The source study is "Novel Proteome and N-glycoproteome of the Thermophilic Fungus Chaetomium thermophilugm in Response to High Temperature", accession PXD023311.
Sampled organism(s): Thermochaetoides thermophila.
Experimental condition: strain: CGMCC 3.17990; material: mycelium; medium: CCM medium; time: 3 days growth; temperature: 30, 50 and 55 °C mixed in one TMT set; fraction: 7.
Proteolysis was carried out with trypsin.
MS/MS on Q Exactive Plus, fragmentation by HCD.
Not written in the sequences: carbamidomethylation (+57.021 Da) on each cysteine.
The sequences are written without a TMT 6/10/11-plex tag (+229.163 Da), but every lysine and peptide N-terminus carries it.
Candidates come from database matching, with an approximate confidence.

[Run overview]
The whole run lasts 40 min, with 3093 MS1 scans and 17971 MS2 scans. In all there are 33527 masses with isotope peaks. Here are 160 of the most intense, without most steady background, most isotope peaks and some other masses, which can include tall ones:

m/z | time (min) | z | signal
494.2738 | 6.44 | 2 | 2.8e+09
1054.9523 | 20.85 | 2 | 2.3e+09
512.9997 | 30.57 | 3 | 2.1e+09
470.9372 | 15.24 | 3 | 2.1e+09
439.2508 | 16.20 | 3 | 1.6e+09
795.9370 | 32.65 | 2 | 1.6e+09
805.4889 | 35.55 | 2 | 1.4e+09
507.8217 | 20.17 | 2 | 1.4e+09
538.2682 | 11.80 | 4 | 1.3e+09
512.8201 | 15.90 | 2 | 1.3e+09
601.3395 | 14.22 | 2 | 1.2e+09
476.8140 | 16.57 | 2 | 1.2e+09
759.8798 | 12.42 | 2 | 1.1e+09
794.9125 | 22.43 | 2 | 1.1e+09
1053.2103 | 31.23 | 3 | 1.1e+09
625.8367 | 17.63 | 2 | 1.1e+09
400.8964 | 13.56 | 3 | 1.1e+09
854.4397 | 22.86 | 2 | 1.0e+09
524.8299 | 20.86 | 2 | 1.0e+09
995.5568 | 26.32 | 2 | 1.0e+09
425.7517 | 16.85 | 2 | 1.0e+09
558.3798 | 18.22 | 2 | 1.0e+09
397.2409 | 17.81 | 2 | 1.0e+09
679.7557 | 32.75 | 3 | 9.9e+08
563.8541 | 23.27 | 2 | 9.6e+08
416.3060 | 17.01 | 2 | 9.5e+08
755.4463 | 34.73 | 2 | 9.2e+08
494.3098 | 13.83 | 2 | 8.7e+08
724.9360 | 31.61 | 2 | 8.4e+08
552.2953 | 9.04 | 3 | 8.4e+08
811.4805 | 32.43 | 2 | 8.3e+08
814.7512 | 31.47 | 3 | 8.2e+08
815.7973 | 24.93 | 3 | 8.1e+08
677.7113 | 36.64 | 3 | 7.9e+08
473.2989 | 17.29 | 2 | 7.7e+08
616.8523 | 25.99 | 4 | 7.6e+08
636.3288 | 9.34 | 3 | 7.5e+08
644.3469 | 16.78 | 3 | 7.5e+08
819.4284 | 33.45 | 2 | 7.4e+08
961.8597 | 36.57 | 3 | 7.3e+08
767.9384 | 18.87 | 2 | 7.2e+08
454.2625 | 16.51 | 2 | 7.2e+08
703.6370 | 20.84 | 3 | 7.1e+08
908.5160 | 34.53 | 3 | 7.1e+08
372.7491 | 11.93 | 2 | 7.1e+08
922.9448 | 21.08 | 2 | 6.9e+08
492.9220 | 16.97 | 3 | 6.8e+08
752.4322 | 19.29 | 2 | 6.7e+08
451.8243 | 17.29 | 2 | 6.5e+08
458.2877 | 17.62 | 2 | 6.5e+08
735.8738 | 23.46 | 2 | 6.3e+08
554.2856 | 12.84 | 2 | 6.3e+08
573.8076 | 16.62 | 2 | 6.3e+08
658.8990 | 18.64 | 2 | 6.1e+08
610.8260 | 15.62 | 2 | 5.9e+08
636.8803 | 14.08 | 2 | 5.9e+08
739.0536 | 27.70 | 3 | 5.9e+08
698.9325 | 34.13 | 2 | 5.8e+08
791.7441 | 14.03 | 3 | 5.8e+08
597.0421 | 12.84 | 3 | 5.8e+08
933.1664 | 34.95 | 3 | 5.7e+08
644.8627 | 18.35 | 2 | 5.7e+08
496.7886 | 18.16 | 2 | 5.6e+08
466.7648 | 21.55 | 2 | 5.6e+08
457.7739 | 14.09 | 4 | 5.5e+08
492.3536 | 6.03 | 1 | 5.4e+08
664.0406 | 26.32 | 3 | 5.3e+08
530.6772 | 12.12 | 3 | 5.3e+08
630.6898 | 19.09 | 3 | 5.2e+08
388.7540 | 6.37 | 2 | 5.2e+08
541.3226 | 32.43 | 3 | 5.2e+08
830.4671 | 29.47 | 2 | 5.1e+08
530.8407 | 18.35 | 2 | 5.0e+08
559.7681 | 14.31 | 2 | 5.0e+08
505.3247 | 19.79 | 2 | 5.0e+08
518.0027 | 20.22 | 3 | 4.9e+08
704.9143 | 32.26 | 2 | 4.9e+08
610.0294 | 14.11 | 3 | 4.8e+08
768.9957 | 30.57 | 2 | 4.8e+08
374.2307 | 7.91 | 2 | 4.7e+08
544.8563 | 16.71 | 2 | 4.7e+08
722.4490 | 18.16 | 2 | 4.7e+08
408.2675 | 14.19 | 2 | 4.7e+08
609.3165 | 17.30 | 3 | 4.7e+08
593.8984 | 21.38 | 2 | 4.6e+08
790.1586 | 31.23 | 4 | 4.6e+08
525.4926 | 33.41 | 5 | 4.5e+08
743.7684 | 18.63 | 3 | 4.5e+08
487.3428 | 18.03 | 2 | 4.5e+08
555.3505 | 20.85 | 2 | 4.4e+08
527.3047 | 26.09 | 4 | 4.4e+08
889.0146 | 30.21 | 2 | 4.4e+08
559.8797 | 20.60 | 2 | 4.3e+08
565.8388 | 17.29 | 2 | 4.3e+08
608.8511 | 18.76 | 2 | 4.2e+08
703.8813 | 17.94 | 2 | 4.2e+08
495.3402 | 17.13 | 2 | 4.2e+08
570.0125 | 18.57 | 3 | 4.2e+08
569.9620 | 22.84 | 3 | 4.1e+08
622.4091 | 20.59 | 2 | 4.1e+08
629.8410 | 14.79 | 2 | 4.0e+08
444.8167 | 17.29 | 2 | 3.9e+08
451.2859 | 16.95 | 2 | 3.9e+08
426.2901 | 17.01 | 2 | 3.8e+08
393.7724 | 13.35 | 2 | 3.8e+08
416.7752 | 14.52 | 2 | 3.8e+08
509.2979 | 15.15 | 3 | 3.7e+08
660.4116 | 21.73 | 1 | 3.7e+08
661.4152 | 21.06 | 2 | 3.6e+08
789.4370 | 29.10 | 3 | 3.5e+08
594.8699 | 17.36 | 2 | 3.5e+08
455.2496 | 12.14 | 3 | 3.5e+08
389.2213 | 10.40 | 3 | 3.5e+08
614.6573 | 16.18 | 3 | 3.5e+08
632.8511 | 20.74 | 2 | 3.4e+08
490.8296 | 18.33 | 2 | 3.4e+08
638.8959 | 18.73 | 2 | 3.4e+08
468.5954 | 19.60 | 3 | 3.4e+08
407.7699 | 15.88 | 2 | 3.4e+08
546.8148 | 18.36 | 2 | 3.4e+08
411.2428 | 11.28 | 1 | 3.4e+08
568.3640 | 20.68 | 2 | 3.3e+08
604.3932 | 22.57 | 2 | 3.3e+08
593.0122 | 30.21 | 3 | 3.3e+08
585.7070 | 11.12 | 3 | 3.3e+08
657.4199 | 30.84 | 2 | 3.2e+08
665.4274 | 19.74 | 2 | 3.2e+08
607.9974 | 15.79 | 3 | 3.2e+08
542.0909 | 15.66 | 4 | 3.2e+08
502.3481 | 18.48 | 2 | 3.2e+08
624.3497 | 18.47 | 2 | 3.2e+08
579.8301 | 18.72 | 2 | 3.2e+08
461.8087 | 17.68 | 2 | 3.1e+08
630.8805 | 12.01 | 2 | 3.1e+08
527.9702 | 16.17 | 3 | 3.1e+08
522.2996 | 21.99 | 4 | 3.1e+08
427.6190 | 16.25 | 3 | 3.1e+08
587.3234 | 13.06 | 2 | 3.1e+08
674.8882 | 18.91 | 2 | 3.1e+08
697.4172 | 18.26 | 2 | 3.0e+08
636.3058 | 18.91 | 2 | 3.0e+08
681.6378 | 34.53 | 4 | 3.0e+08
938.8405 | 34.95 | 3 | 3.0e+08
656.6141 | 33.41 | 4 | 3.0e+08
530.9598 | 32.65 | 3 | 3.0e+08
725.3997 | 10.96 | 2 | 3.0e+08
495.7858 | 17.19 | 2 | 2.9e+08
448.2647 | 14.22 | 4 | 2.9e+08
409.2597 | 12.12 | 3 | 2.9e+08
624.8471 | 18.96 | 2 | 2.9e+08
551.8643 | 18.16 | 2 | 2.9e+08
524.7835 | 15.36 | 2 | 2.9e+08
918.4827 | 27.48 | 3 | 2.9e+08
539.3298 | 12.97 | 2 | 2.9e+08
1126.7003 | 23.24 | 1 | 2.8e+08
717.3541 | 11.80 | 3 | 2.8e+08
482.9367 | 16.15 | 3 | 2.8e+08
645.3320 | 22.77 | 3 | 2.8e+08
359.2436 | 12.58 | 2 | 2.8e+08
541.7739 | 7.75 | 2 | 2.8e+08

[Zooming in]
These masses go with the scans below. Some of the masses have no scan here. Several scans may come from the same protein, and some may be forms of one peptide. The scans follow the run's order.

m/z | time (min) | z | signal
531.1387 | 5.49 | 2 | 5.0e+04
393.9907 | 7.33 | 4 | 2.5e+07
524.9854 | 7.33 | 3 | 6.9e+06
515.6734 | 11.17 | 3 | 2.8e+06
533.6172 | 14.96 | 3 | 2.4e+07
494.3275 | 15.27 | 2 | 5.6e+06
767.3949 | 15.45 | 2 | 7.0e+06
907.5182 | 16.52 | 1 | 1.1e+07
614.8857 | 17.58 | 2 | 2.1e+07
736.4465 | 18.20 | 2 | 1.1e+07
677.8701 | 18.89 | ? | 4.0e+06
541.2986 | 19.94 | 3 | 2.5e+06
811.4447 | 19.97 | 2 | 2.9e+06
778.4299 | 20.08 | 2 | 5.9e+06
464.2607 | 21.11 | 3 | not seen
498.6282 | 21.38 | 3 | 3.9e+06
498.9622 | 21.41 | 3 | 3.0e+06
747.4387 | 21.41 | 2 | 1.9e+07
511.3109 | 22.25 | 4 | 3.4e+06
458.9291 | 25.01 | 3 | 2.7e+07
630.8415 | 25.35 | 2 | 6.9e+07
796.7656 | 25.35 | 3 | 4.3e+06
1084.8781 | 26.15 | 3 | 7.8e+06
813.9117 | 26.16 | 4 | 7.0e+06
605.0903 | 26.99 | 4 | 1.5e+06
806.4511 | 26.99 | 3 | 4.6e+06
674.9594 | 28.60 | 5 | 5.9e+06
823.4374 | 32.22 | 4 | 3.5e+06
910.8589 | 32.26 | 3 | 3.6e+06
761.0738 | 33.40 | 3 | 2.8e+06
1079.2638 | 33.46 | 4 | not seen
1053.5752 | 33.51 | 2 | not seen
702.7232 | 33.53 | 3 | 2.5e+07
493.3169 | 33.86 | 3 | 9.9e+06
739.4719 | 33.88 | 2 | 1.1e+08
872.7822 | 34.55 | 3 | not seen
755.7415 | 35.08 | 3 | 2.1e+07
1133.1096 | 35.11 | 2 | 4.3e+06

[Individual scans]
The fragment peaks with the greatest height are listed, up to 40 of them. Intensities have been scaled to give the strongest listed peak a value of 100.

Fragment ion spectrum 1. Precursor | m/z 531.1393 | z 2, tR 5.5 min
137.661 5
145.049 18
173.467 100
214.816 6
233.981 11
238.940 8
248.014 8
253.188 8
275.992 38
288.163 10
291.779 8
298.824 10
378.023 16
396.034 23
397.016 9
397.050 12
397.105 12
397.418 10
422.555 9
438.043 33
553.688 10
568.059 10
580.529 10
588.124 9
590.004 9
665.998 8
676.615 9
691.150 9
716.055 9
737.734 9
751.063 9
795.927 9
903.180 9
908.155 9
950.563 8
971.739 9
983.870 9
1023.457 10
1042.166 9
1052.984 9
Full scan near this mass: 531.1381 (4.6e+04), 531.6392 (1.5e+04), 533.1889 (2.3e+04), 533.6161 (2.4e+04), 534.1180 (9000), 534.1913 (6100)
Peak assignments: no ion series assigned
Proposed sequence: unknown

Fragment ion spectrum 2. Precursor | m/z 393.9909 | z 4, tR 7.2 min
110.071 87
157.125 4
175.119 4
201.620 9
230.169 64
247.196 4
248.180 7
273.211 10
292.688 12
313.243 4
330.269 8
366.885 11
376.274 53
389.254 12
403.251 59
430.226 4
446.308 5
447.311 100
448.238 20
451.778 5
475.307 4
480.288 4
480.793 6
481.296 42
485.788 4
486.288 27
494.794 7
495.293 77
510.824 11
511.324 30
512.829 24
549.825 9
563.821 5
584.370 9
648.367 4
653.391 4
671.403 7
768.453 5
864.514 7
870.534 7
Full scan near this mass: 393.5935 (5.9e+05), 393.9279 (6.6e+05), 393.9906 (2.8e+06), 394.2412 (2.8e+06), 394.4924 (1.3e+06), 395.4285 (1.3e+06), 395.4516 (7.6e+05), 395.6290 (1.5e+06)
Peak assignments: immonium H (110.071) | intact tag (230.169) | y3^2 (292.688) | y1 (376.274) | b2^2 (403.251) | y2 (447.311) | b1 (448.238) | b3^2 (451.778) | b4-H2O^2 (486.288) | b4^2 (495.293) | b5^2 (563.821) | y3 (584.370) | y4-H2O (653.391) | y4 (671.403) | y5 (768.453)
Proposed sequence: W(+31.99)KPSHAK
Posterior probability: 90%

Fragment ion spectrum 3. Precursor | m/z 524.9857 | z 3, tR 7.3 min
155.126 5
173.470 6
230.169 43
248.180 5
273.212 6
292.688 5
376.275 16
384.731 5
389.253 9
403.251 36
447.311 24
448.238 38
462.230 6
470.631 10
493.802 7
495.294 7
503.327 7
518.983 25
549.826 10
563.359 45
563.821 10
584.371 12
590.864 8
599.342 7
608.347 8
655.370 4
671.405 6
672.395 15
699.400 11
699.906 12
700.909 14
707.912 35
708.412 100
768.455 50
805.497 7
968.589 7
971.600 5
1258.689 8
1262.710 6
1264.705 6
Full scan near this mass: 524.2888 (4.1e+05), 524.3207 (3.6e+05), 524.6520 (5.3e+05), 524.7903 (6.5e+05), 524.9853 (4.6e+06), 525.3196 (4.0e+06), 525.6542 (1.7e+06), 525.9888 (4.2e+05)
The same neutral mass as scan 2, at another charge and at about the same time. Recurring here: scan 2's b4^2, b5^2, y1, y2, y3, y3^2, y4 and y5.
Peak assignments: intact tag (230.169) | y3^2 (292.688) | y1 (376.275) | y5^2 (384.731) | b2^2 (403.251) | y2 (447.311) | b1 (448.238) | b4^2 (495.294) | prec-H2O^3 (518.983) | y6^2 (563.359) | b5^2 (563.821) | y3 (584.371) | b6^2 (599.342) | y4 (671.405) | y5 (768.455) | b2 (805.497)
Proposed sequence: W(+31.99)KPSHAK
Posterior probability: 90%

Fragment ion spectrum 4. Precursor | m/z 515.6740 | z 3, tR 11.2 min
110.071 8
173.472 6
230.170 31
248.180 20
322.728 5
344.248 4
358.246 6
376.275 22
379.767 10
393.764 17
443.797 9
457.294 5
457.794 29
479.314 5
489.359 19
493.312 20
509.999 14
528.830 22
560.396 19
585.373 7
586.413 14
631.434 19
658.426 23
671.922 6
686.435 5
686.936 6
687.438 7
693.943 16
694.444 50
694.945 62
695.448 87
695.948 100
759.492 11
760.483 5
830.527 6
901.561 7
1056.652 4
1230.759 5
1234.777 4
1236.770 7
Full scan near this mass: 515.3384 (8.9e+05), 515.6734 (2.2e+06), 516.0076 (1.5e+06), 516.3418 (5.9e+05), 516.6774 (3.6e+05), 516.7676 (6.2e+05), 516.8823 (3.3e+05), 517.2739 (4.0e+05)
Peak assignments: intact tag (230.170) | y1 (376.275) | b4^2 (457.794) | b5^2 (493.312) | prec-NH3^3 (509.999) | y3 (560.396) | b7^2 (585.373) | y4 (631.434)
Proposed sequence: AQQKALAK
Posterior probability: 20%
Close rivals: AQQKAALK, probability 15%
The order of two neighbouring residues is in doubt.

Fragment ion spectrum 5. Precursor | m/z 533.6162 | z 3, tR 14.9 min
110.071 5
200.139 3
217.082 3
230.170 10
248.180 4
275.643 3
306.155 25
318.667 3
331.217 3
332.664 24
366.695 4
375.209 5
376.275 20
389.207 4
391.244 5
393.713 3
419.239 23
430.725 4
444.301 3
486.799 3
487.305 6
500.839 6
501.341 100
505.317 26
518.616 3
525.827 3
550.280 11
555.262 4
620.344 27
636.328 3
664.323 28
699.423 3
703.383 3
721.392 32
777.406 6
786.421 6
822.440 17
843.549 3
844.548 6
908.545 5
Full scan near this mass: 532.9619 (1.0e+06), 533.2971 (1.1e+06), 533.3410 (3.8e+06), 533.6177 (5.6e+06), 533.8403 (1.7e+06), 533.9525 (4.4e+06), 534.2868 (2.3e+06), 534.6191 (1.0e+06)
Peak assignments: no ion series assigned
Proposed sequence: none found

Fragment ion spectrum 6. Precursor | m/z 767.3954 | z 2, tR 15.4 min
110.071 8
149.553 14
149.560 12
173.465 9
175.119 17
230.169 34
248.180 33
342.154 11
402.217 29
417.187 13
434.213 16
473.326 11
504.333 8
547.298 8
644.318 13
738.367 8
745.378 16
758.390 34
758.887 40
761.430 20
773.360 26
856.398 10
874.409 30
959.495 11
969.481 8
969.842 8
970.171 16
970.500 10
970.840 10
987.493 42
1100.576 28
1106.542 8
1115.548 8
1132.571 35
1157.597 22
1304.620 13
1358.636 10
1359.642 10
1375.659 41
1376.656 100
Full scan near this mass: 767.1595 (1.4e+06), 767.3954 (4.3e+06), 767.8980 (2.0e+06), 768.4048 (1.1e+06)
Peak assignments: no ion series assigned
Proposed sequence: no confident match

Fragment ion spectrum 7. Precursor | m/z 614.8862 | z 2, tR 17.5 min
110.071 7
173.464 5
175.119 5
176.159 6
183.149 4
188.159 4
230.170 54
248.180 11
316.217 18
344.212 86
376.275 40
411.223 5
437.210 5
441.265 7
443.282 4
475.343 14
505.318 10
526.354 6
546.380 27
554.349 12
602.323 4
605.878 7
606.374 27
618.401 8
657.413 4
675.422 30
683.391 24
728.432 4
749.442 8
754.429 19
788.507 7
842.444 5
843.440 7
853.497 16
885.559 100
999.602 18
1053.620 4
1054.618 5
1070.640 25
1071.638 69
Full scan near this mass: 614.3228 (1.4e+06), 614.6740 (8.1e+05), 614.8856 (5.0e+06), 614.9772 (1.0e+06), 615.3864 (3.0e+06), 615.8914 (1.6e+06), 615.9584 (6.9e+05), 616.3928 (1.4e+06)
Peak assignments: intact tag (230.170) | a1 (316.217) | b1 (344.212) | y1 (376.275) | int(PIEA) (411.223) | b2 (441.265) | y6^2 (443.282) | y2 (475.343) | a3 (526.354) | y3 (546.380) | b3 (554.349) | prec-H2O^2 (605.878) | prec-NH3^2 (606.374) | y4-H2O (657.413) | y4 (675.422) | b4 (683.391) | b5 (754.429) | y5 (788.507) | b6 (853.497) | y6 (885.559)
Proposed sequence: NPIEAVK
Posterior probability: 99%

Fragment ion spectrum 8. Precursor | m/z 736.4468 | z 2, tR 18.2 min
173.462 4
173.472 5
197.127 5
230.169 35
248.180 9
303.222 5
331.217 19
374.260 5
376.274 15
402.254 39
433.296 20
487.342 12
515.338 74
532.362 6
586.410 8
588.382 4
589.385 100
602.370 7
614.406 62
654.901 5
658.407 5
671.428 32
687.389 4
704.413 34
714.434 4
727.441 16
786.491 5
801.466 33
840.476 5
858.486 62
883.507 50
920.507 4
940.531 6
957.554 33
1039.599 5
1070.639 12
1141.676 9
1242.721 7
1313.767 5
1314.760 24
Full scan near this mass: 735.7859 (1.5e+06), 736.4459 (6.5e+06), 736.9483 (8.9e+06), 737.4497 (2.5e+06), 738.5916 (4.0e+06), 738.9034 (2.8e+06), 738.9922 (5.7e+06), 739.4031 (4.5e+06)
Peak assignments: intact tag (230.169) | a1 (303.222) | b1 (331.217) | a2 (374.260) | y1 (376.274) | b2 (402.254) | y2 (433.296) | a3 (487.342) | b3 (515.338) | y3 (532.362) | a4 (586.410) | y4 (589.385) | b4 (614.406) | b5 (671.428) | y5-NH3 (687.389) | y5 (704.413) | prec-H2O^2 (727.441) | y6 (801.466) | y7 (858.486) | b7 (883.507) | b8 (940.531) | y8 (957.554) | b9 (1039.599) | y9 (1070.639) | y10 (1141.676)
Proposed sequence: TALVGPN(+0.98)GVGK
Posterior probability: 99%

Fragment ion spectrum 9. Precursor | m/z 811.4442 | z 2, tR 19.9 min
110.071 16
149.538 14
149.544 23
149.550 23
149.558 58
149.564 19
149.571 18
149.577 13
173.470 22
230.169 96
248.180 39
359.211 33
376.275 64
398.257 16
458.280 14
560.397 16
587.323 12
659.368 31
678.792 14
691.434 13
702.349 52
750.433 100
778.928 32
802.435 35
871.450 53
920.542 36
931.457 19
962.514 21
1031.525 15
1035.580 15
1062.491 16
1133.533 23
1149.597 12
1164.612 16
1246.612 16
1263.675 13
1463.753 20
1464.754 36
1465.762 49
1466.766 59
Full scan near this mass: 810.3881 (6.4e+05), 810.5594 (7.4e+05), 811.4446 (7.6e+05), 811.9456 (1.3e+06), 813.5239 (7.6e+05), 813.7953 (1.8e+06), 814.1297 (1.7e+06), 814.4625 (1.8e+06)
Peak assignments: intact tag (230.169) | b1 (359.211) | y1 (376.275) | b2 (458.280) | y3 (560.397) | b3 (587.323) | y4 (691.434) | b4 (702.349) | prec-H2O^2 (802.435) | y7 (920.542) | b7 (931.457) | y8 (1035.580) | b8 (1062.491) | b9 (1133.533) | y9 (1164.612) | b10 (1246.612) | y10 (1263.675)
Proposed sequence: EVEN(+0.98)GTAMALK
Posterior probability: 99%

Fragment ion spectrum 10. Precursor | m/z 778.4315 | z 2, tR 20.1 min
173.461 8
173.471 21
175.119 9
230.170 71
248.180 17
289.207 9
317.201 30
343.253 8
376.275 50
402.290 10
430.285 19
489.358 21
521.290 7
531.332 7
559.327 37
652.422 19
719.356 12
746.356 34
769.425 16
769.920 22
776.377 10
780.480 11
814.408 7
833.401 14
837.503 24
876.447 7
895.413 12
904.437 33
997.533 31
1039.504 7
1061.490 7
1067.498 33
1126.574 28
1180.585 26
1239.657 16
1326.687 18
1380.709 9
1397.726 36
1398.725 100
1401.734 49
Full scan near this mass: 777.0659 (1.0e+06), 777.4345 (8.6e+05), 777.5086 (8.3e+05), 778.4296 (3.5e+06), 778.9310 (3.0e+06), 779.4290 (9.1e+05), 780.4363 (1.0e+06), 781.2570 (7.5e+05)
Peak assignments: intact tag (230.170) | a1 (289.207) | b1 (317.201) | y1 (376.275) | a2 (402.290) | b2 (430.285) | y2 (489.358) | a3 (531.332) | b3 (559.327) | y3 (652.422) | b4 (719.356) | prec-H2O^2 (769.425) | prec-NH3^2 (769.920) | b5 (776.377) | y5 (780.480) | b6 (833.401) | y6 (837.503) | a7 (876.447) | b7 (904.437) | y7 (997.533) | a8 (1039.504) | b8 (1067.498) | y8 (1126.574) | b9 (1180.585) | y9 (1239.657)
Proposed sequence: SLECGGAYLK
Posterior probability: 99%

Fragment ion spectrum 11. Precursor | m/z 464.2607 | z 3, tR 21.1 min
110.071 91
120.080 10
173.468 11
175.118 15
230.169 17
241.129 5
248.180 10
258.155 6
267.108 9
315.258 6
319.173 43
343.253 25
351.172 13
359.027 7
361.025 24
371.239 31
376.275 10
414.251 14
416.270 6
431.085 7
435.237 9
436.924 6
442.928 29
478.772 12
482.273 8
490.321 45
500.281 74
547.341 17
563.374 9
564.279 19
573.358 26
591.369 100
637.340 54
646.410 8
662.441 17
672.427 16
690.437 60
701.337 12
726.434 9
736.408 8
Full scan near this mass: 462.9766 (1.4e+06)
Peak assignments: immonium H (110.071) | immonium F (120.080) | y1 (175.118) | intact tag (230.169) | y2-CH4SO (258.155) | int(HE) (267.108) | a1 (315.258) | y5-CH4SO^2 (319.173) | b1 (343.253) | y5^2 (351.172) | y3-CH4SO (371.239) | b5^2 (414.251) | y3 (435.237) | prec-CH4SO^3 (442.928) | b6^2 (478.772) | b2 (490.321) | y4-CH4SO (500.281) | a3 (563.374) | y4 (564.279) | b3-H2O (573.358) | b3 (591.369) | y5-CH4SO (637.340) | a4 (662.441) | b4-H2O (672.427) | b4 (690.437) | y5 (701.337) | y6-CH4SO (736.408)
Proposed sequence: LFTVHELM(+15.99)R
Posterior probability: 99%

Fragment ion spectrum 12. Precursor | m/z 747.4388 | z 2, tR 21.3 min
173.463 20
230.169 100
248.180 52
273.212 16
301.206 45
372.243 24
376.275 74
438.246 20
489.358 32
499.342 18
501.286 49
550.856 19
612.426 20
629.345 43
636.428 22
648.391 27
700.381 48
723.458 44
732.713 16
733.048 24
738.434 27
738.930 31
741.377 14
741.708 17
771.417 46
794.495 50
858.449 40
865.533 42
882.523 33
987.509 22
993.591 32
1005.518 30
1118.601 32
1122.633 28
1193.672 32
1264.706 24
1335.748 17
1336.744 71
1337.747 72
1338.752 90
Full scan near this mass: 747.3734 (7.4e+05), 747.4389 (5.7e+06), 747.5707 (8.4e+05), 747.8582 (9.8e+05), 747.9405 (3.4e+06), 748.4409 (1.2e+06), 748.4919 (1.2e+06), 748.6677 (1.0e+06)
Peak assignments: intact tag (230.169) | a1 (273.212) | b1 (301.206) | b2 (372.243) | y1 (376.275) | y2 (489.358) | b3 (501.286) | b4 (629.345) | y3 (636.428) | b5 (700.381) | y4 (723.458) | prec-H2O^2 (738.434) | prec-NH3^2 (738.930) | b6 (771.417) | y5 (794.495) | b7 (858.449) | y6 (865.533) | b8-H2O (987.509) | y7 (993.591) | b8 (1005.518) | b9 (1118.601) | y8 (1122.633) | y9 (1193.672)
Proposed sequence: AAEQAASFIK
Posterior probability: 99%

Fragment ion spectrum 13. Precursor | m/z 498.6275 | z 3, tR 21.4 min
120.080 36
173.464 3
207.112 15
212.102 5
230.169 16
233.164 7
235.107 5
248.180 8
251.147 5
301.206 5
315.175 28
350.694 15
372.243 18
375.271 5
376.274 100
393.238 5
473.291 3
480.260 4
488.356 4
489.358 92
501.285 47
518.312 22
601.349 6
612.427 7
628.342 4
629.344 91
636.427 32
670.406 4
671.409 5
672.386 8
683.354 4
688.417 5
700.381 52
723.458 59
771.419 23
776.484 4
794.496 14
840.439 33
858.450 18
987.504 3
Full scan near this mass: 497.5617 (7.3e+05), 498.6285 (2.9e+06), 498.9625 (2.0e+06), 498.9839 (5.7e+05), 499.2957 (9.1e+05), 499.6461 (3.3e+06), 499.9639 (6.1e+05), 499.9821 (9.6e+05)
The same neutral mass as scan 12, in a different charge state and at about the same time. The peaks in common include that scan's b5, b6, b7, y1, y2, y3, y4 and y5.
Peak assignments: immonium F (120.080) | int(SF-CO) (207.112) | intact tag (230.169) | int(SF) (235.107) | b1 (301.206) | b2 (372.243) | y1 (376.274) | a3 (473.291) | y2 (489.358) | b3 (501.285) | a4 (601.349) | b4 (629.344) | y3 (636.427) | a5 (672.386) | b5-NH3 (683.354) | b5 (700.381) | y4 (723.458) | b6 (771.419) | y5-H2O (776.484) | y5 (794.496) | b7-H2O (840.439) | b7 (858.450) | b8-H2O (987.504)
Proposed sequence: AAEQAASFIK
Posterior probability: 99%

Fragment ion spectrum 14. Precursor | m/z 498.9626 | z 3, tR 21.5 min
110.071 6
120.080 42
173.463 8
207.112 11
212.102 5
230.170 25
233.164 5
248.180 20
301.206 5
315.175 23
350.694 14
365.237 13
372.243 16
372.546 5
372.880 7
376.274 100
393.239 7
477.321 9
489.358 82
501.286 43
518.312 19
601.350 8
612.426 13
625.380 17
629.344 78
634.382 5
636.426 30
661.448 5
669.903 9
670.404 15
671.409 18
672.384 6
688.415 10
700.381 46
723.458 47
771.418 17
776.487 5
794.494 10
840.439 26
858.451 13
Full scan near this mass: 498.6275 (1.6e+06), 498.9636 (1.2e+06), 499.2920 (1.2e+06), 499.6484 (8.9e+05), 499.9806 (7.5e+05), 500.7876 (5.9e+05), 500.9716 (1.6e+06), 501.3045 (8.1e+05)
Peak assignments: immonium F (120.080) | intact tag (230.170) | b1 (301.206) | b2 (372.243) | y1 (376.274) | y2 (489.358) | b3 (501.286) | a4 (601.350) | b4 (629.344) | y3 (636.426) | a5 (672.384) | b5 (700.381) | y4 (723.458) | b6 (771.418) | y5-H2O (776.487) | y5 (794.494) | b7-H2O (840.439) | b7 (858.451)
Proposed sequence: AAEQAASFIK via the M+1 peak
Posterior probability: 99%

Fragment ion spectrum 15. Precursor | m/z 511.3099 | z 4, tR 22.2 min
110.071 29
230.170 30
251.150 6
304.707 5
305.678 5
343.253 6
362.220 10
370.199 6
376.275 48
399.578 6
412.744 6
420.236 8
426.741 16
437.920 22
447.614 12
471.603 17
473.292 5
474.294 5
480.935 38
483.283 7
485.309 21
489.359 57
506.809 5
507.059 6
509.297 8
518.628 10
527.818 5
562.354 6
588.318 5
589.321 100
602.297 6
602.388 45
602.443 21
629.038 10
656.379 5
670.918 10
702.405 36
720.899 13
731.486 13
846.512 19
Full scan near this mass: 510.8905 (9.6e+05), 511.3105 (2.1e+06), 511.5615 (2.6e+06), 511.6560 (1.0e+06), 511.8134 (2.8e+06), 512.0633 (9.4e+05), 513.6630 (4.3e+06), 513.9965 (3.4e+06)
Peak assignments: immonium H (110.071) | intact tag (230.170) | int(LH) (251.150) | b1 (343.253) | y1 (376.275) | b6^3 (399.578) | b5^2 (420.236) | b7^3 (437.920) | y7^3 (447.614) | int(KD) (473.292) | b2 (474.294) | b8^3 (480.935) | y8^3 (485.309) | y2 (489.359) | prec-H2O^4 (506.809) | prec-NH3^4 (507.059) | b9^3 (518.628) | b3 (589.321) | y6^2 (602.388) | y3 (602.443) | b7^2 (656.379) | y7^2 (670.918) | b4 (702.405) | b8^2 (720.899) | y4 (731.486) | y5 (846.512)
Proposed sequence: LMDLHKDEIIK
Posterior probability: 99%

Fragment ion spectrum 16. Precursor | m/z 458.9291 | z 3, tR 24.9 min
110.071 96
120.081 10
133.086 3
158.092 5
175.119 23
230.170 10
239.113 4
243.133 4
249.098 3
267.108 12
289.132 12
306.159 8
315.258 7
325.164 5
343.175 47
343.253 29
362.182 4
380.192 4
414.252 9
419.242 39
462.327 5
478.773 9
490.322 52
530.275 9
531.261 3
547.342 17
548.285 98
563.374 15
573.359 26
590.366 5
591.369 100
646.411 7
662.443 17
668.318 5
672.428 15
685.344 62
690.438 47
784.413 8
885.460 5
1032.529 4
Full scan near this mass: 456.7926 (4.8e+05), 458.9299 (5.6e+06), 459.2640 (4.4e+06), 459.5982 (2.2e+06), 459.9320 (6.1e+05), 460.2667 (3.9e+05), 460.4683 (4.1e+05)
Compared with scan 11, this peptide measures about 15.99 Da lighter. The peaks in common include that scan's b1, b2, b3, b4, b5^2, b6^2 and y1. Moved by the same mass, divided by the ion's charge: that scan's y3 to 419.242, y4 to 548.285, y5 to 685.344, y5^2 to 343.175.
Peak assignments: immonium H (110.071) | immonium F (120.081) | y1-NH3 (158.092) | y1 (175.119) | intact tag (230.170) | int(HE-CO) (239.113) | int(EL) (243.133) | int(HE-H2O) (249.098) | int(HE) (267.108) | y2-NH3 (289.132) | y2 (306.159) | a1 (315.258) | y5^2 (343.175) | b1 (343.253) | int(HEL-H2O) (362.182) | int(HEL) (380.192) | b5^2 (414.252) | y3 (419.242) | a2 (462.327) | b6^2 (478.773) | b2 (490.322) | y4-H2O (530.275) | y4-NH3 (531.261) | y4 (548.285) | a3 (563.374) | b3-H2O (573.359) | b3 (591.369) | a4 (662.443) | y5-NH3 (668.318) | b4-H2O (672.428) | y5 (685.344) | b4 (690.438) | y6 (784.413) | y7 (885.460) | y8 (1032.529)
Proposed sequence: LFTVHELMR
Posterior probability: 99%

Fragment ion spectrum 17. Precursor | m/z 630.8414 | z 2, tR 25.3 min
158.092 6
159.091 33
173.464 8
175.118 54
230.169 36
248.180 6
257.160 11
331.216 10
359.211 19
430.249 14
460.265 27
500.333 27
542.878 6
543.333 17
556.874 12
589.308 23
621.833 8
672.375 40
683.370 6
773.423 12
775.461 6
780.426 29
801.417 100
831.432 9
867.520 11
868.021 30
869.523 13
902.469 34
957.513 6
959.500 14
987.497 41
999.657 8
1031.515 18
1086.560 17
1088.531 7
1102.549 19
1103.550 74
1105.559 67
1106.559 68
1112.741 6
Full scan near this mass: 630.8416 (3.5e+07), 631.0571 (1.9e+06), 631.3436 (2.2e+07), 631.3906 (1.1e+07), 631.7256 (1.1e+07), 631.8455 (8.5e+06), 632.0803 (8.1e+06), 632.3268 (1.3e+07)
Peak assignments: y1-NH3 (158.092) | immonium W (159.091) | y1 (175.118) | intact tag (230.169) | y2-NH3 (257.160) | a1 (331.216) | b1 (359.211) | b2 (430.249) | y3 (460.265) | b3 (543.333) | y4 (589.308) | prec-H2O^2 (621.833) | b4 (672.375) | a5 (773.423) | b5 (801.417) | y6 (831.432) | y7 (902.469) | a6 (959.500) | b6 (987.497) | b7 (1086.560)
Proposed sequence: EALEEWVR
Posterior probability: 99%

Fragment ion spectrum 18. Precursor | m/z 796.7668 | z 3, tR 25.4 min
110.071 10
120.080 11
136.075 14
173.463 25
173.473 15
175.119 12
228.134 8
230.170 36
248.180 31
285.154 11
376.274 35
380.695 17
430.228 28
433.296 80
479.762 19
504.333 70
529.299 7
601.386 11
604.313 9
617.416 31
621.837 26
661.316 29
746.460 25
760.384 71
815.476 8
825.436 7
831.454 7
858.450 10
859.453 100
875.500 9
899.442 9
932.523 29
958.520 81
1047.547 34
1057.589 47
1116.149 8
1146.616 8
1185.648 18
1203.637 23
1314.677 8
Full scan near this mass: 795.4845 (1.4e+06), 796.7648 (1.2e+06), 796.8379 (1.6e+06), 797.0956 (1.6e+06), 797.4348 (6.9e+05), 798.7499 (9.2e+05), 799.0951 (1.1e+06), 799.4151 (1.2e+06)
Peak assignments: int(VQ) (228.134) | intact tag (230.170) | int(VQG) (285.154) | y1 (376.274) | y2 (433.296) | y3 (504.333) | y4 (617.416) | b4 (661.316) | y5 (746.460) | b5 (760.384) | a6 (831.454) | b6 (859.453) | y6 (875.500) | y7 (932.523) | b7 (958.520) | y8 (1047.547) | b8 (1057.589) | y9 (1146.616) | b9 (1185.648) | y10 (1203.637) | y11-NH3 (1314.677)
Proposed sequence: AEACVVVVQGVDGEELAGK
Posterior probability: 99%

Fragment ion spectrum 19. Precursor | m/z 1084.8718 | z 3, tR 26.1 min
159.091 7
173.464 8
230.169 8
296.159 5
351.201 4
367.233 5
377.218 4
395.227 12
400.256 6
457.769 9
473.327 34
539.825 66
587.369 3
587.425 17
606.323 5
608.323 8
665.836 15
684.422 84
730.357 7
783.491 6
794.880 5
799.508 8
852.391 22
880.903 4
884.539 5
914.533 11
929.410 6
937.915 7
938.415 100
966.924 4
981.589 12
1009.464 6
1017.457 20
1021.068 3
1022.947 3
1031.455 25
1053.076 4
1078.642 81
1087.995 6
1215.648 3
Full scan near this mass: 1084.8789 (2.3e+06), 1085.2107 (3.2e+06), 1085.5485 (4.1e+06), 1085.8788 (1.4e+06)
Peak assignments: immonium W (159.091) | intact tag (230.169) | int(PPT) (296.159) | int(PPTV) (395.227) | b3^2 (400.256) | b4^2 (457.769) | y2 (473.327) | y8^2 (539.825) | y3 (587.369) | b1 (587.425) | int(PPTVPN) (606.323) | b6^2 (608.323) | b7^2 (665.836) | y4 (684.422) | b8^2 (730.357) | y5 (783.491) | b9^2 (794.880) | b3 (799.508) | b10^2 (852.391) | b11^2 (880.903) | y6 (884.539) | b4 (914.533) | b12-H2O^2 (929.410) | b12^2 (938.415) | y7 (981.589) | b13-NH3^2 (1022.947) | b13^2 (1031.455) | y8 (1078.642) | b14^2 (1087.995) | b6 (1215.648)
Proposed sequence: KPDDWDDEEDGDWIPPTVPNPK
Posterior probability: 90%

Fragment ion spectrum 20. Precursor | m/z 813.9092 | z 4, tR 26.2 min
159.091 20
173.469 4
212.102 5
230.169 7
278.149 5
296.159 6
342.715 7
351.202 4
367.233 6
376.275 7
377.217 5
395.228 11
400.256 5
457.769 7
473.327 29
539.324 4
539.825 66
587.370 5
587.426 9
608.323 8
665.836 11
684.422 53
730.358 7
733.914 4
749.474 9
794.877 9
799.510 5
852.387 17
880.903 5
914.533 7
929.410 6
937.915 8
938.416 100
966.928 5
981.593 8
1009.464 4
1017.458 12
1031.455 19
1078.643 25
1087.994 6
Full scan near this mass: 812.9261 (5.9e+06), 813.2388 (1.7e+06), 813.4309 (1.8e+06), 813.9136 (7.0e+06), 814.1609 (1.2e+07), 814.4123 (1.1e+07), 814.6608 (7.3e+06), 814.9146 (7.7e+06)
The same neutral mass as scan 19, in a different charge state and at about the same time. Recurring here: scan 19's b13^2, b14^2, y2, y3, y4, y7, y8 and y8^2.
Peak assignments: immonium W (159.091) | int(PN) (212.102) | intact tag (230.169) | int(PPT-H2O) (278.149) | int(PPT) (296.159) | y4^2 (342.715) | y1 (376.275) | int(PPTV) (395.228) | b3^2 (400.256) | b4^2 (457.769) | y2 (473.327) | y8^2 (539.825) | y3 (587.370) | b1 (587.426) | b6^2 (608.323) | b7^2 (665.836) | y4 (684.422) | b8^2 (730.358) | b9^2 (794.877) | b3 (799.510) | b10^2 (852.387) | b11^2 (880.903) | b4 (914.533) | b12-H2O^2 (929.410) | b12^2 (938.416) | y7 (981.593) | b13^2 (1031.455) | y8 (1078.643) | b14^2 (1087.994)
Proposed sequence: KPDDWDDEEDGDWIPPTVPNPK
Posterior probability: 99%

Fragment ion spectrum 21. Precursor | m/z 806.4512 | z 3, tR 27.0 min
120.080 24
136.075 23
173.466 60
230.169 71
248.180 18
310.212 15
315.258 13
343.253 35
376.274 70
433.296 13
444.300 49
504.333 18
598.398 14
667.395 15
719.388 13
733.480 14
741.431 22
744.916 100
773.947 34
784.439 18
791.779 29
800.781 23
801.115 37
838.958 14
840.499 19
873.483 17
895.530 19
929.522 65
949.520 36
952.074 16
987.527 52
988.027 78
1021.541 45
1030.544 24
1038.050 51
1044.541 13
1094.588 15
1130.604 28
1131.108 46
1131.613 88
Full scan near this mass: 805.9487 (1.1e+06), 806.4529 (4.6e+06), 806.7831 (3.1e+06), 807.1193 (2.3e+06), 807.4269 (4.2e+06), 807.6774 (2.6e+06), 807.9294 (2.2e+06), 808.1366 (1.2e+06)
Peak assignments: immonium Y (136.075) | intact tag (230.169) | a1 (315.258) | b1 (343.253) | y1 (376.274) | b2 (444.300) | y4 (719.388) | b5 (741.431) | b11^2 (744.916) | b12-H2O^2 (784.439) | prec-NH3^3 (800.781) | prec-NH3^3 M+1 (801.115) | y12^2 (838.958) | b6 (840.499) | y6 (929.522) | y15^2 (987.527) | y15^2 M+1 (988.027) | b16^2 (1021.541) | y16^2 (1038.050) | y7 (1044.541)
Proposed sequence: LTPAEVLTYRDPLNNDK
Posterior probability: 99%

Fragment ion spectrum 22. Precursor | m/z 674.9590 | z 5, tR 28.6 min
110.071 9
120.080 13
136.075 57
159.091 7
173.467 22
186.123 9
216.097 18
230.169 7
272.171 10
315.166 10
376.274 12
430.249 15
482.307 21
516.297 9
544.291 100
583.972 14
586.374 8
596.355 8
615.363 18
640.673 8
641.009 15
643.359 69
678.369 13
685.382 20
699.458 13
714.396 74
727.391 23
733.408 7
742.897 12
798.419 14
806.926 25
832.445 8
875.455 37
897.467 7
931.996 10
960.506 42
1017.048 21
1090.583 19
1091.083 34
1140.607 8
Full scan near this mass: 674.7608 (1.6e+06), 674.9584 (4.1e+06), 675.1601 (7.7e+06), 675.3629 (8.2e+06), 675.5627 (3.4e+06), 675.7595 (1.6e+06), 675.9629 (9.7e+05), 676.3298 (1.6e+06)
Peak assignments: no ion series assigned
Proposed sequence: unidentified

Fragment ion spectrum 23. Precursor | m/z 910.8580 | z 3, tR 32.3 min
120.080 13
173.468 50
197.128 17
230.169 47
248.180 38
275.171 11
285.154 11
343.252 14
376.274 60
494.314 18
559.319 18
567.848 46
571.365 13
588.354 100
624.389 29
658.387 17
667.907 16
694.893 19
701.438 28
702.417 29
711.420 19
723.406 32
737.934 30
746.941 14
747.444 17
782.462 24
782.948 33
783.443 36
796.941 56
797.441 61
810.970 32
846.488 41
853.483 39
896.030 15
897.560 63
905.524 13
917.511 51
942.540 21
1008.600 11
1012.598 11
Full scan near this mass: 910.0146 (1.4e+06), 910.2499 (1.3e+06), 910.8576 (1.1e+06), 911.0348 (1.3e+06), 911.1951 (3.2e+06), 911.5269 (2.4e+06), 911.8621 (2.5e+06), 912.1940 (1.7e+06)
Peak assignments: immonium F (120.080) | int(PV) (197.128) | intact tag (230.169) | b1 (343.252) | y1 (376.274) | b3 (571.365) | y3 (588.354) | b8^2 (694.893) | y4 (701.438) | b9^2 (723.406) | b10^2 (796.941) | b10^2 M+1 (797.441) | b11^2 (853.483) | y6 (897.560) | b12^2 (917.511)
Proposed sequence: ILDKMEAEGFIQPVIPDK
Posterior probability: 99%

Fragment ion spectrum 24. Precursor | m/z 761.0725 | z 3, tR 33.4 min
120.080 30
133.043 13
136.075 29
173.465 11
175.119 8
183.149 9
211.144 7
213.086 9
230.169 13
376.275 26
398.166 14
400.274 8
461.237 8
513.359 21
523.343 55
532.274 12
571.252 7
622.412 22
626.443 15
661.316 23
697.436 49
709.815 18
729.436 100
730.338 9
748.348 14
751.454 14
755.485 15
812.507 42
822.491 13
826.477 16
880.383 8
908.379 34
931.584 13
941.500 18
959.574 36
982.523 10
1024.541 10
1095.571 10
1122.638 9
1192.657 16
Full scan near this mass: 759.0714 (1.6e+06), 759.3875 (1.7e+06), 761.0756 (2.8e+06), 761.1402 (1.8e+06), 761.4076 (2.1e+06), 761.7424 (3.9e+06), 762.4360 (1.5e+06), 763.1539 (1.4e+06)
Peak assignments: immonium F (120.080) | immonium Y (136.075) | y1 (175.119) | intact tag (230.169) | b2 (400.274) | b3 (513.359) | b4 (626.443) | y6 (697.436) | b5 (755.485) | b6 (812.507) | y7 (826.477) | a7 (931.584) | y8 (941.500) | b7 (959.574) | y9-CH4SO (1024.541) | y10-CH4SO (1095.571) | b8 (1122.638)
Proposed sequence: GLILEGFYAM(+15.99)DEPALQIR
Posterior probability: 99%

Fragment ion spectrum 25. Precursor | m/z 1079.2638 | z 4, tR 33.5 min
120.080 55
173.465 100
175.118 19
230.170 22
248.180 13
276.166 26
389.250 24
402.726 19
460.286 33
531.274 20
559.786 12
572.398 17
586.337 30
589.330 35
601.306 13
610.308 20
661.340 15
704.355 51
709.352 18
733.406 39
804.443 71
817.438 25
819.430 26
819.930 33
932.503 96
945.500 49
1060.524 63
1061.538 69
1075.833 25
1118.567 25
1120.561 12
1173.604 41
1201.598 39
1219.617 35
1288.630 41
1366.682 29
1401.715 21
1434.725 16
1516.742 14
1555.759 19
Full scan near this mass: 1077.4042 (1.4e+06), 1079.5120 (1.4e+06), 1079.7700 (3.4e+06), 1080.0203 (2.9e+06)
Peak assignments: immonium F (120.080) | y1 (175.118) | intact tag (230.170) | y2 (276.166) | y3 (389.250) | y4 (460.286) | b3 (586.337) | y5 (589.330) | y6 (704.355) | b4 (733.406) | b5 (804.443) | y7 (817.438) | b6 (932.503) | y8 (945.500) | y9 (1060.524) | b7 (1061.538) | b8 (1118.567) | y10 (1173.604) | b9-H2O (1201.598) | b9 (1219.617) | y11 (1288.630) | b10 (1366.682) | y12 (1401.715) | y13 (1516.742)
Proposed sequence: LQDFAQEGTFSTPVGSGSAASAAADNSDLDLDQLDEALTR via the M+1 peak
Posterior probability: 60%
Close rivals: LQDFAQEGTFSTPVGSGSAASAAADN(+0.98)SDLDLDQLDEALTR, probability 40%
Deamidation and a 13C precursor both add about 1 Da.

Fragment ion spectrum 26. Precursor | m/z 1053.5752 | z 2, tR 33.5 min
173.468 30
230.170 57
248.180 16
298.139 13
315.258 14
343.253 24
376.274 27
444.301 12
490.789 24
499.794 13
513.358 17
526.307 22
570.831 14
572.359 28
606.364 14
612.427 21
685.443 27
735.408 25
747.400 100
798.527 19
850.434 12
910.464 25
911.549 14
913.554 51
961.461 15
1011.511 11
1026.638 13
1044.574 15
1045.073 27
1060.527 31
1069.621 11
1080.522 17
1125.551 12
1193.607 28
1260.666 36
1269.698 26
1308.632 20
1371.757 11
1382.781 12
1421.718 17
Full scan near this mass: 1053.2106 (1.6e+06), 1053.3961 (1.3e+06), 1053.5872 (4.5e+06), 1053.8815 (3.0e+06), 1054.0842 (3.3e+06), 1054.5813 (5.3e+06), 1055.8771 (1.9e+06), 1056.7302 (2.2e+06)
Peak assignments: intact tag (230.170) | a1 (315.258) | b1 (343.253) | y1 (376.274) | b2 (444.301) | b3 (572.359) | y3 (606.364) | b4 (685.443) | y4 (735.408) | b5 (798.527) | y5 (850.434) | b6 (913.554) | y6-H2O (961.461) | b7 (1026.638) | prec-H2O^2 (1044.574) | prec-NH3^2 (1045.073) | y7 (1080.522) | y8 (1193.607) | y9 (1308.632) | b10 (1371.757) | y10 (1421.718)
Proposed sequence: LTQLLDLTEDETEK
Posterior probability: 99%

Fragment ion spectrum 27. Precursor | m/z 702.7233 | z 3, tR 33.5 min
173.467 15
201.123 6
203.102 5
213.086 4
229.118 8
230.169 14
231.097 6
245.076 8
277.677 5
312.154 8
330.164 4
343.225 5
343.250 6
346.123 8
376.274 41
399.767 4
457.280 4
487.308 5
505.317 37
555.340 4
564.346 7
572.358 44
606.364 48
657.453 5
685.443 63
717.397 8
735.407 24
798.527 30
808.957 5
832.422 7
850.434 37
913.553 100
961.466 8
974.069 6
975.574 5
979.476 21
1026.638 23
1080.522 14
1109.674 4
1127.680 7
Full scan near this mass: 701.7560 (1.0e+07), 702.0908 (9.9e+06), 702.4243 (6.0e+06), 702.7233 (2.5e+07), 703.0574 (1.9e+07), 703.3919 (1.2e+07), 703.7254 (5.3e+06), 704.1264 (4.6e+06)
The same neutral mass as scan 26, at another charge and at about the same time. Recurring here: that scan's b5, b6, b7, y1, y3, y4, y5 and y7.
Peak assignments: int(LD-CO) (201.123) | int(TE-CO) (203.102) | int(TE-H2O) (213.086) | int(LD) (229.118) | intact tag (230.169) | int(TE) (231.097) | int(ED) (245.076) | int(DLT-H2O) (312.154) | int(DLT) (330.164) | b1 (343.250) | int(TED) (346.123) | y1 (376.274) | y2-H2O (487.308) | y2 (505.317) | b3 (572.358) | y3 (606.364) | a4 (657.453) | b4 (685.443) | y4-H2O (717.397) | y4 (735.407) | b5 (798.527) | y5-H2O (832.422) | y5 (850.434) | b6 (913.553) | y6-H2O (961.466) | y6 (979.476) | b7 (1026.638) | y7 (1080.522) | b8-H2O (1109.674) | b8 (1127.680)
Proposed sequence: LTQLLDLTEDETEK
Posterior probability: 99%

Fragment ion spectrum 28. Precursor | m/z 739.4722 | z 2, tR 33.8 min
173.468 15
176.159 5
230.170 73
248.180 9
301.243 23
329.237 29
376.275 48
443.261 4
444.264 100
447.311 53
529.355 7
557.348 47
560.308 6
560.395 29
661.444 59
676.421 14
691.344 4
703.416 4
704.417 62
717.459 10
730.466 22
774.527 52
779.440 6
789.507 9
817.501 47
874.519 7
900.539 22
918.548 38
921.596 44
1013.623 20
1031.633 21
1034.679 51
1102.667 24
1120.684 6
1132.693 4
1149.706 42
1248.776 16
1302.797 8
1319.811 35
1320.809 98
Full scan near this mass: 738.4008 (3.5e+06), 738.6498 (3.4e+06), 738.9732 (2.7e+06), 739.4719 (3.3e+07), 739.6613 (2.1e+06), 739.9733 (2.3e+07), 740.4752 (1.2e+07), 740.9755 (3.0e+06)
Peak assignments: intact tag (230.170) | a1 (301.243) | b1 (329.237) | y1 (376.275) | b2 (444.264) | y2 (447.311) | a3 (529.355) | b3 (557.348) | y3 (560.395) | y4 (661.444) | a4 (676.421) | b4 (704.417) | prec-H2O^2 (730.466) | y5 (774.527) | a5 (789.507) | b5 (817.501) | b6-H2O (900.539) | b6 (918.548) | y6 (921.596) | b7-H2O (1013.623) | b7 (1031.633) | y7 (1034.679) | b8 (1102.667) | y8 (1149.706)
Proposed sequence: VDLFLTIAK
Posterior probability: 99%

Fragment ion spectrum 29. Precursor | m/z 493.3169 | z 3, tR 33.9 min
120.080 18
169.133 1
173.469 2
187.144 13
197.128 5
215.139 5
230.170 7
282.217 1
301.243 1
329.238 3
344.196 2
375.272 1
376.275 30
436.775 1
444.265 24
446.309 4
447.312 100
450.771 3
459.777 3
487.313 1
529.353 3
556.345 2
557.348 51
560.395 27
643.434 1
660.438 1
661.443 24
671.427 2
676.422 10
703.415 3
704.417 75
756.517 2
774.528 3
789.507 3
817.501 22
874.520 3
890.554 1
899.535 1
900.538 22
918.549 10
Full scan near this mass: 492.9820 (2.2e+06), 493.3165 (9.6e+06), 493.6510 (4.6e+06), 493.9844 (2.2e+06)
Same neutral mass as scan 28, in a different charge state and at about the same time. Shared peaks include that scan's b4, b5, b6, y1, y2, y3, y4 and y5.
Peak assignments: immonium F (120.080) | int(LT-CO) (187.144) | int(LT-H2O) (197.128) | int(LT) (215.139) | intact tag (230.170) | a1 (301.243) | b1 (329.238) | y1 (376.275) | b2 (444.265) | y2 (447.312) | prec-H2O^3 (487.313) | a3 (529.353) | b3 (557.348) | y3 (560.395) | y4-H2O (643.434) | y4 (661.443) | a4 (676.422) | b4 (704.417) | y5-H2O (756.517) | y5 (774.528) | a5 (789.507) | b5 (817.501) | a6 (890.554) | b6-H2O (900.538) | b6 (918.549)
Proposed sequence: VDLFLTIAK
Posterior probability: 99%

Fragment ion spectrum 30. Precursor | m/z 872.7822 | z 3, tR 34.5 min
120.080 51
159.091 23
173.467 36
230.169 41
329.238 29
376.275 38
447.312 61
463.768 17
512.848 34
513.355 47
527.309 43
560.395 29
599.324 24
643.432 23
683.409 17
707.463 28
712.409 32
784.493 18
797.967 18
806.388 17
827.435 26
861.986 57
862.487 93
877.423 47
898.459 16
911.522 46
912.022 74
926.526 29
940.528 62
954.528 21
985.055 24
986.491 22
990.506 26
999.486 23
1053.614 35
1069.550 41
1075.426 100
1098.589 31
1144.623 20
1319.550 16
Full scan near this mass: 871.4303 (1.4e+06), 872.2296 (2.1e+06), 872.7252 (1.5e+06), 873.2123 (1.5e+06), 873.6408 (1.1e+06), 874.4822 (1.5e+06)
Peak assignments: intact tag (230.169) | b3 (513.355) | b7 (940.528) | b8 (1053.614) | y9 (1075.426)
Proposed sequence: LGIPDSQIILM(+15.99)LPDDMACNPR via the M+2 peak
Posterior probability: 60%

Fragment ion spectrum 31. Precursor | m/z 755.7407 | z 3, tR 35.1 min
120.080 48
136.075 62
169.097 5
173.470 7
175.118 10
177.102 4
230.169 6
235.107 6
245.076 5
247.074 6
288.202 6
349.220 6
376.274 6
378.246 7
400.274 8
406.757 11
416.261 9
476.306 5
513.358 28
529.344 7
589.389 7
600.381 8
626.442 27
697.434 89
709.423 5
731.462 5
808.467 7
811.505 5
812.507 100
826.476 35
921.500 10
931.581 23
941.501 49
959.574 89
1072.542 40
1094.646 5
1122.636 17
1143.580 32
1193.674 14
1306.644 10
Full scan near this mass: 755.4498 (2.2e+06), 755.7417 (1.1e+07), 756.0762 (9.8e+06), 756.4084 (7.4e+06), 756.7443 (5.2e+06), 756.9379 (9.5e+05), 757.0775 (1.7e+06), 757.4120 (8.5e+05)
Against scan 24, this peptide measures about 16.00 Da lighter. Shared peaks include scan 24's b4, b6, b7, b8, y1, y6, y7 and y8.
Peak assignments: immonium F (120.080) | immonium Y (136.075) | int(PA) (169.097) | y1 (175.118) | intact tag (230.169) | int(YA) (235.107) | int(DE) (245.076) | int(MD) (247.074) | y2 (288.202) | y6^2 (349.220) | b2 (400.274) | y3 (416.261) | b3 (513.358) | y4 (529.344) | y5 (600.381) | b4 (626.442) | y6 (697.434) | y7-H2O (808.467) | b6 (812.507) | y7 (826.476) | a7 (931.581) | y8 (941.501) | b7 (959.574) | y9 (1072.542) | a8 (1094.646) | b8 (1122.636) | y10 (1143.580) | b9 (1193.674) | y11 (1306.644)
Proposed sequence: GLILEGFYAMDEPALQIR
Posterior probability: 99%

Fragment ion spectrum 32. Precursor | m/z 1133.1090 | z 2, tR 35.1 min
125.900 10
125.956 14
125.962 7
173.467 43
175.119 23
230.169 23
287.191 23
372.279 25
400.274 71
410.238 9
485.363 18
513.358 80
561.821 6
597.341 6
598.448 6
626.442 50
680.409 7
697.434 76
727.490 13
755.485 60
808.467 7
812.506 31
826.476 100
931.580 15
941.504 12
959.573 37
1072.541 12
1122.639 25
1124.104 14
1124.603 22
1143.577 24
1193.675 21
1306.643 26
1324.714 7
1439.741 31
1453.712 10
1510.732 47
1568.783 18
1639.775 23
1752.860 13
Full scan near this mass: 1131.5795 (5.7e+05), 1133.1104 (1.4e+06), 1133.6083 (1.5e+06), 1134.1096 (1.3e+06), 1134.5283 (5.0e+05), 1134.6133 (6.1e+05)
Same neutral mass as scan 31, in a different charge state and at about the same time. Shared peaks include that scan's b9, y1, y6, y7, y8, y9, y10 and y11.
Peak assignments: y1 (175.119) | intact tag (230.169) | b1 (287.191) | a2 (372.279) | b2 (400.274) | int(PALQ) (410.238) | a3 (485.363) | b3 (513.358) | a4 (598.448) | b4 (626.442) | y6-NH3 (680.409) | y6 (697.434) | a5 (727.490) | b5 (755.485) | y7-H2O (808.467) | b6 (812.506) | y7 (826.476) | a7 (931.580) | y8 (941.504) | b7 (959.573) | y9 (1072.541) | b8 (1122.639) | prec-H2O^2 (1124.104) | prec-NH3^2 (1124.603) | y10 (1143.577) | b9 (1193.675) | y11 (1306.643) | b10 (1324.714) | b11 (1439.741) | y12 (1453.712) | y13 (1510.732) | b12 (1568.783) | y14 (1639.775) | y15 (1752.860)
Proposed sequence: GLILEGFYAMDEPALQIR
Posterior probability: 99%

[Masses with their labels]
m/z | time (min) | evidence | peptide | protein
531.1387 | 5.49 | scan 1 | unknown | -
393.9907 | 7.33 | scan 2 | W(+31.99)KPSHAK | Calnexin-like protein (G0SBH4)
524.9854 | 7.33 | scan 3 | W(+31.99)KPSHAK | Calnexin-like protein (G0SBH4)
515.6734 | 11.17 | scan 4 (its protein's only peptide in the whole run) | AQQKALAK (only a guess) | Glucose-methanol-choline oxidoreductase N-terminal domain-containing protein (G0SG15), if the peptide is right (rests on one peptide)
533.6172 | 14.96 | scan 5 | unknown | -
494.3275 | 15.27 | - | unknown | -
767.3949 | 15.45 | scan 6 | unknown | -
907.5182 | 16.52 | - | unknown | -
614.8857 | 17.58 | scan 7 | NPIEAVK | Calnexin-like protein (G0SBH4)
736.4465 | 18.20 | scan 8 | TALVGPN(+0.98)GVGK | Putative ABC transporter protein (G0SH54)
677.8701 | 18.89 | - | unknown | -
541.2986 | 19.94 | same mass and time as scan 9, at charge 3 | EVEN(+0.98)GTAMALK | Spermatogenesis-associated protein 20-like TRX domain-containing protein (G0S0R5)
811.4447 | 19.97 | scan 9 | EVEN(+0.98)GTAMALK | Spermatogenesis-associated protein 20-like TRX domain-containing protein (G0S0R5)
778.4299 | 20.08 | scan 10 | SLECGGAYLK | Calnexin-like protein (G0SBH4)
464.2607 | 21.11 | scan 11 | LFTVHELM(+15.99)R | 26S proteasome regulatory subunit rpn5-like protein (G0S1L4)
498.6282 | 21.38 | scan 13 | AAEQAASFIK | Spermatogenesis-associated protein 20-like TRX domain-containing protein (G0S0R5)
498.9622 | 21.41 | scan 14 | AAEQAASFIK via the M+1 peak | Spermatogenesis-associated protein 20-like TRX domain-containing protein (G0S0R5)
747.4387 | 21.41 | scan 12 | AAEQAASFIK | Spermatogenesis-associated protein 20-like TRX domain-containing protein (G0S0R5)
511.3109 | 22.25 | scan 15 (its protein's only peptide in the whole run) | LMDLHKDEIIK | alcohol O-acetyltransferase (G0SGI9) (rests on one peptide)
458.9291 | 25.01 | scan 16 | LFTVHELMR | 26S proteasome regulatory subunit rpn5-like protein (G0S1L4)
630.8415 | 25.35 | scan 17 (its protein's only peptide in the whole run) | EALEEWVR | MICOS complex subunit (G0SDV0) (rests on one peptide)
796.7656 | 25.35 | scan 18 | AEACVVVVQGVDGEELAGK | Spermatogenesis-associated protein 20-like TRX domain-containing protein (G0S0R5)
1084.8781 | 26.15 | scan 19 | KPDDWDDEEDGDWIPPTVPNPK | Calnexin-like protein (G0SBH4)
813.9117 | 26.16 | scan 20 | KPDDWDDEEDGDWIPPTVPNPK | Calnexin-like protein (G0SBH4)
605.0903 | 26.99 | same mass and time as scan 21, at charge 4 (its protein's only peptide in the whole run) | LTPAEVLTYRDPLNNDK | Ring finger-like protein (G0S9C0) (rests on one peptide)
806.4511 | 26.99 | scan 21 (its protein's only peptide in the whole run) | LTPAEVLTYRDPLNNDK | Ring finger-like protein (G0S9C0) (rests on one peptide)
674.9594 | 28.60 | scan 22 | unknown | -
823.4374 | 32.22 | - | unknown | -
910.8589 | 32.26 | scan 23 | ILDKMEAEGFIQPVIPDK | Putative ABC transporter protein (G0SH54)
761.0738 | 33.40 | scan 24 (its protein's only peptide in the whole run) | GLILEGFYAM(+15.99)DEPALQIR | Vacuolar ATP synthase subunit e-like protein (G0S198) (rests on one peptide)
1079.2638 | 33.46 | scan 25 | LQDFAQEGTFSTPVGSGSAASAAADNSDLDLDQLDEALTR via the M+1 peak (uncertain) | Spermatogenesis-associated protein 20-like TRX domain-containing protein (G0S0R5)
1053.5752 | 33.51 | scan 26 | LTQLLDLTEDETEK | 26S proteasome regulatory subunit rpn5-like protein (G0S1L4)
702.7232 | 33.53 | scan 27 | LTQLLDLTEDETEK | 26S proteasome regulatory subunit rpn5-like protein (G0S1L4)
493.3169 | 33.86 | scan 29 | VDLFLTIAK | Calnexin-like protein (G0SBH4)
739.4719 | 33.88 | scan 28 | VDLFLTIAK | Calnexin-like protein (G0SBH4)
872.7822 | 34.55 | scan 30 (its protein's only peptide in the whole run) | LGIPDSQIILM(+15.99)LPDDMACNPR via the M+2 peak (uncertain) | Gpi-anchor transamidase-like protein (G0S6R5), if the peptide is right (rests on one peptide)
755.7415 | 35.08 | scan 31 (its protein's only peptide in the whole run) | GLILEGFYAMDEPALQIR | Vacuolar ATP synthase subunit e-like protein (G0S198) (rests on one peptide)
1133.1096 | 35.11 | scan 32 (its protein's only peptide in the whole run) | GLILEGFYAMDEPALQIR | Vacuolar ATP synthase subunit e-like protein (G0S198) (rests on one peptide)

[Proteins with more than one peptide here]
- Scans 2, 3, 7, 10, 19, 20, 28 and 29: 5 peptides of Calnexin-like protein (CTHT_0053590, G0SBH4, Chaetomium thermophilum). These scans cover residues 74-80, 150-159, 327-348, 486-494 and 496-502 of its 575 residues.
- Scans 8 and 23: 2 peptides of Putative ABC transporter protein (CTHT_0068740, G0SH54, Chaetomium thermophilum). These scans cover residues 370-387 and 435-445 of its 625 residues.
- Scans 9, 12, 13, 14, 18 and 25: 4 peptides of Spermatogenesis-associated protein 20-like TRX domain-containing protein (CTHT_0010970, G0S0R5, Chaetomium thermophilum). These scans cover residues 217-256, 300-310, 557-566 and 760-778 of its 785 residues.
- Scans 11, 16, 26 and 27: 2 peptides of 26S proteasome regulatory subunit rpn5-like protein (CTHT_0014020, G0S1L4, Chaetomium thermophilum). These scans cover residues 330-338 and 399-412 of its 493 residues.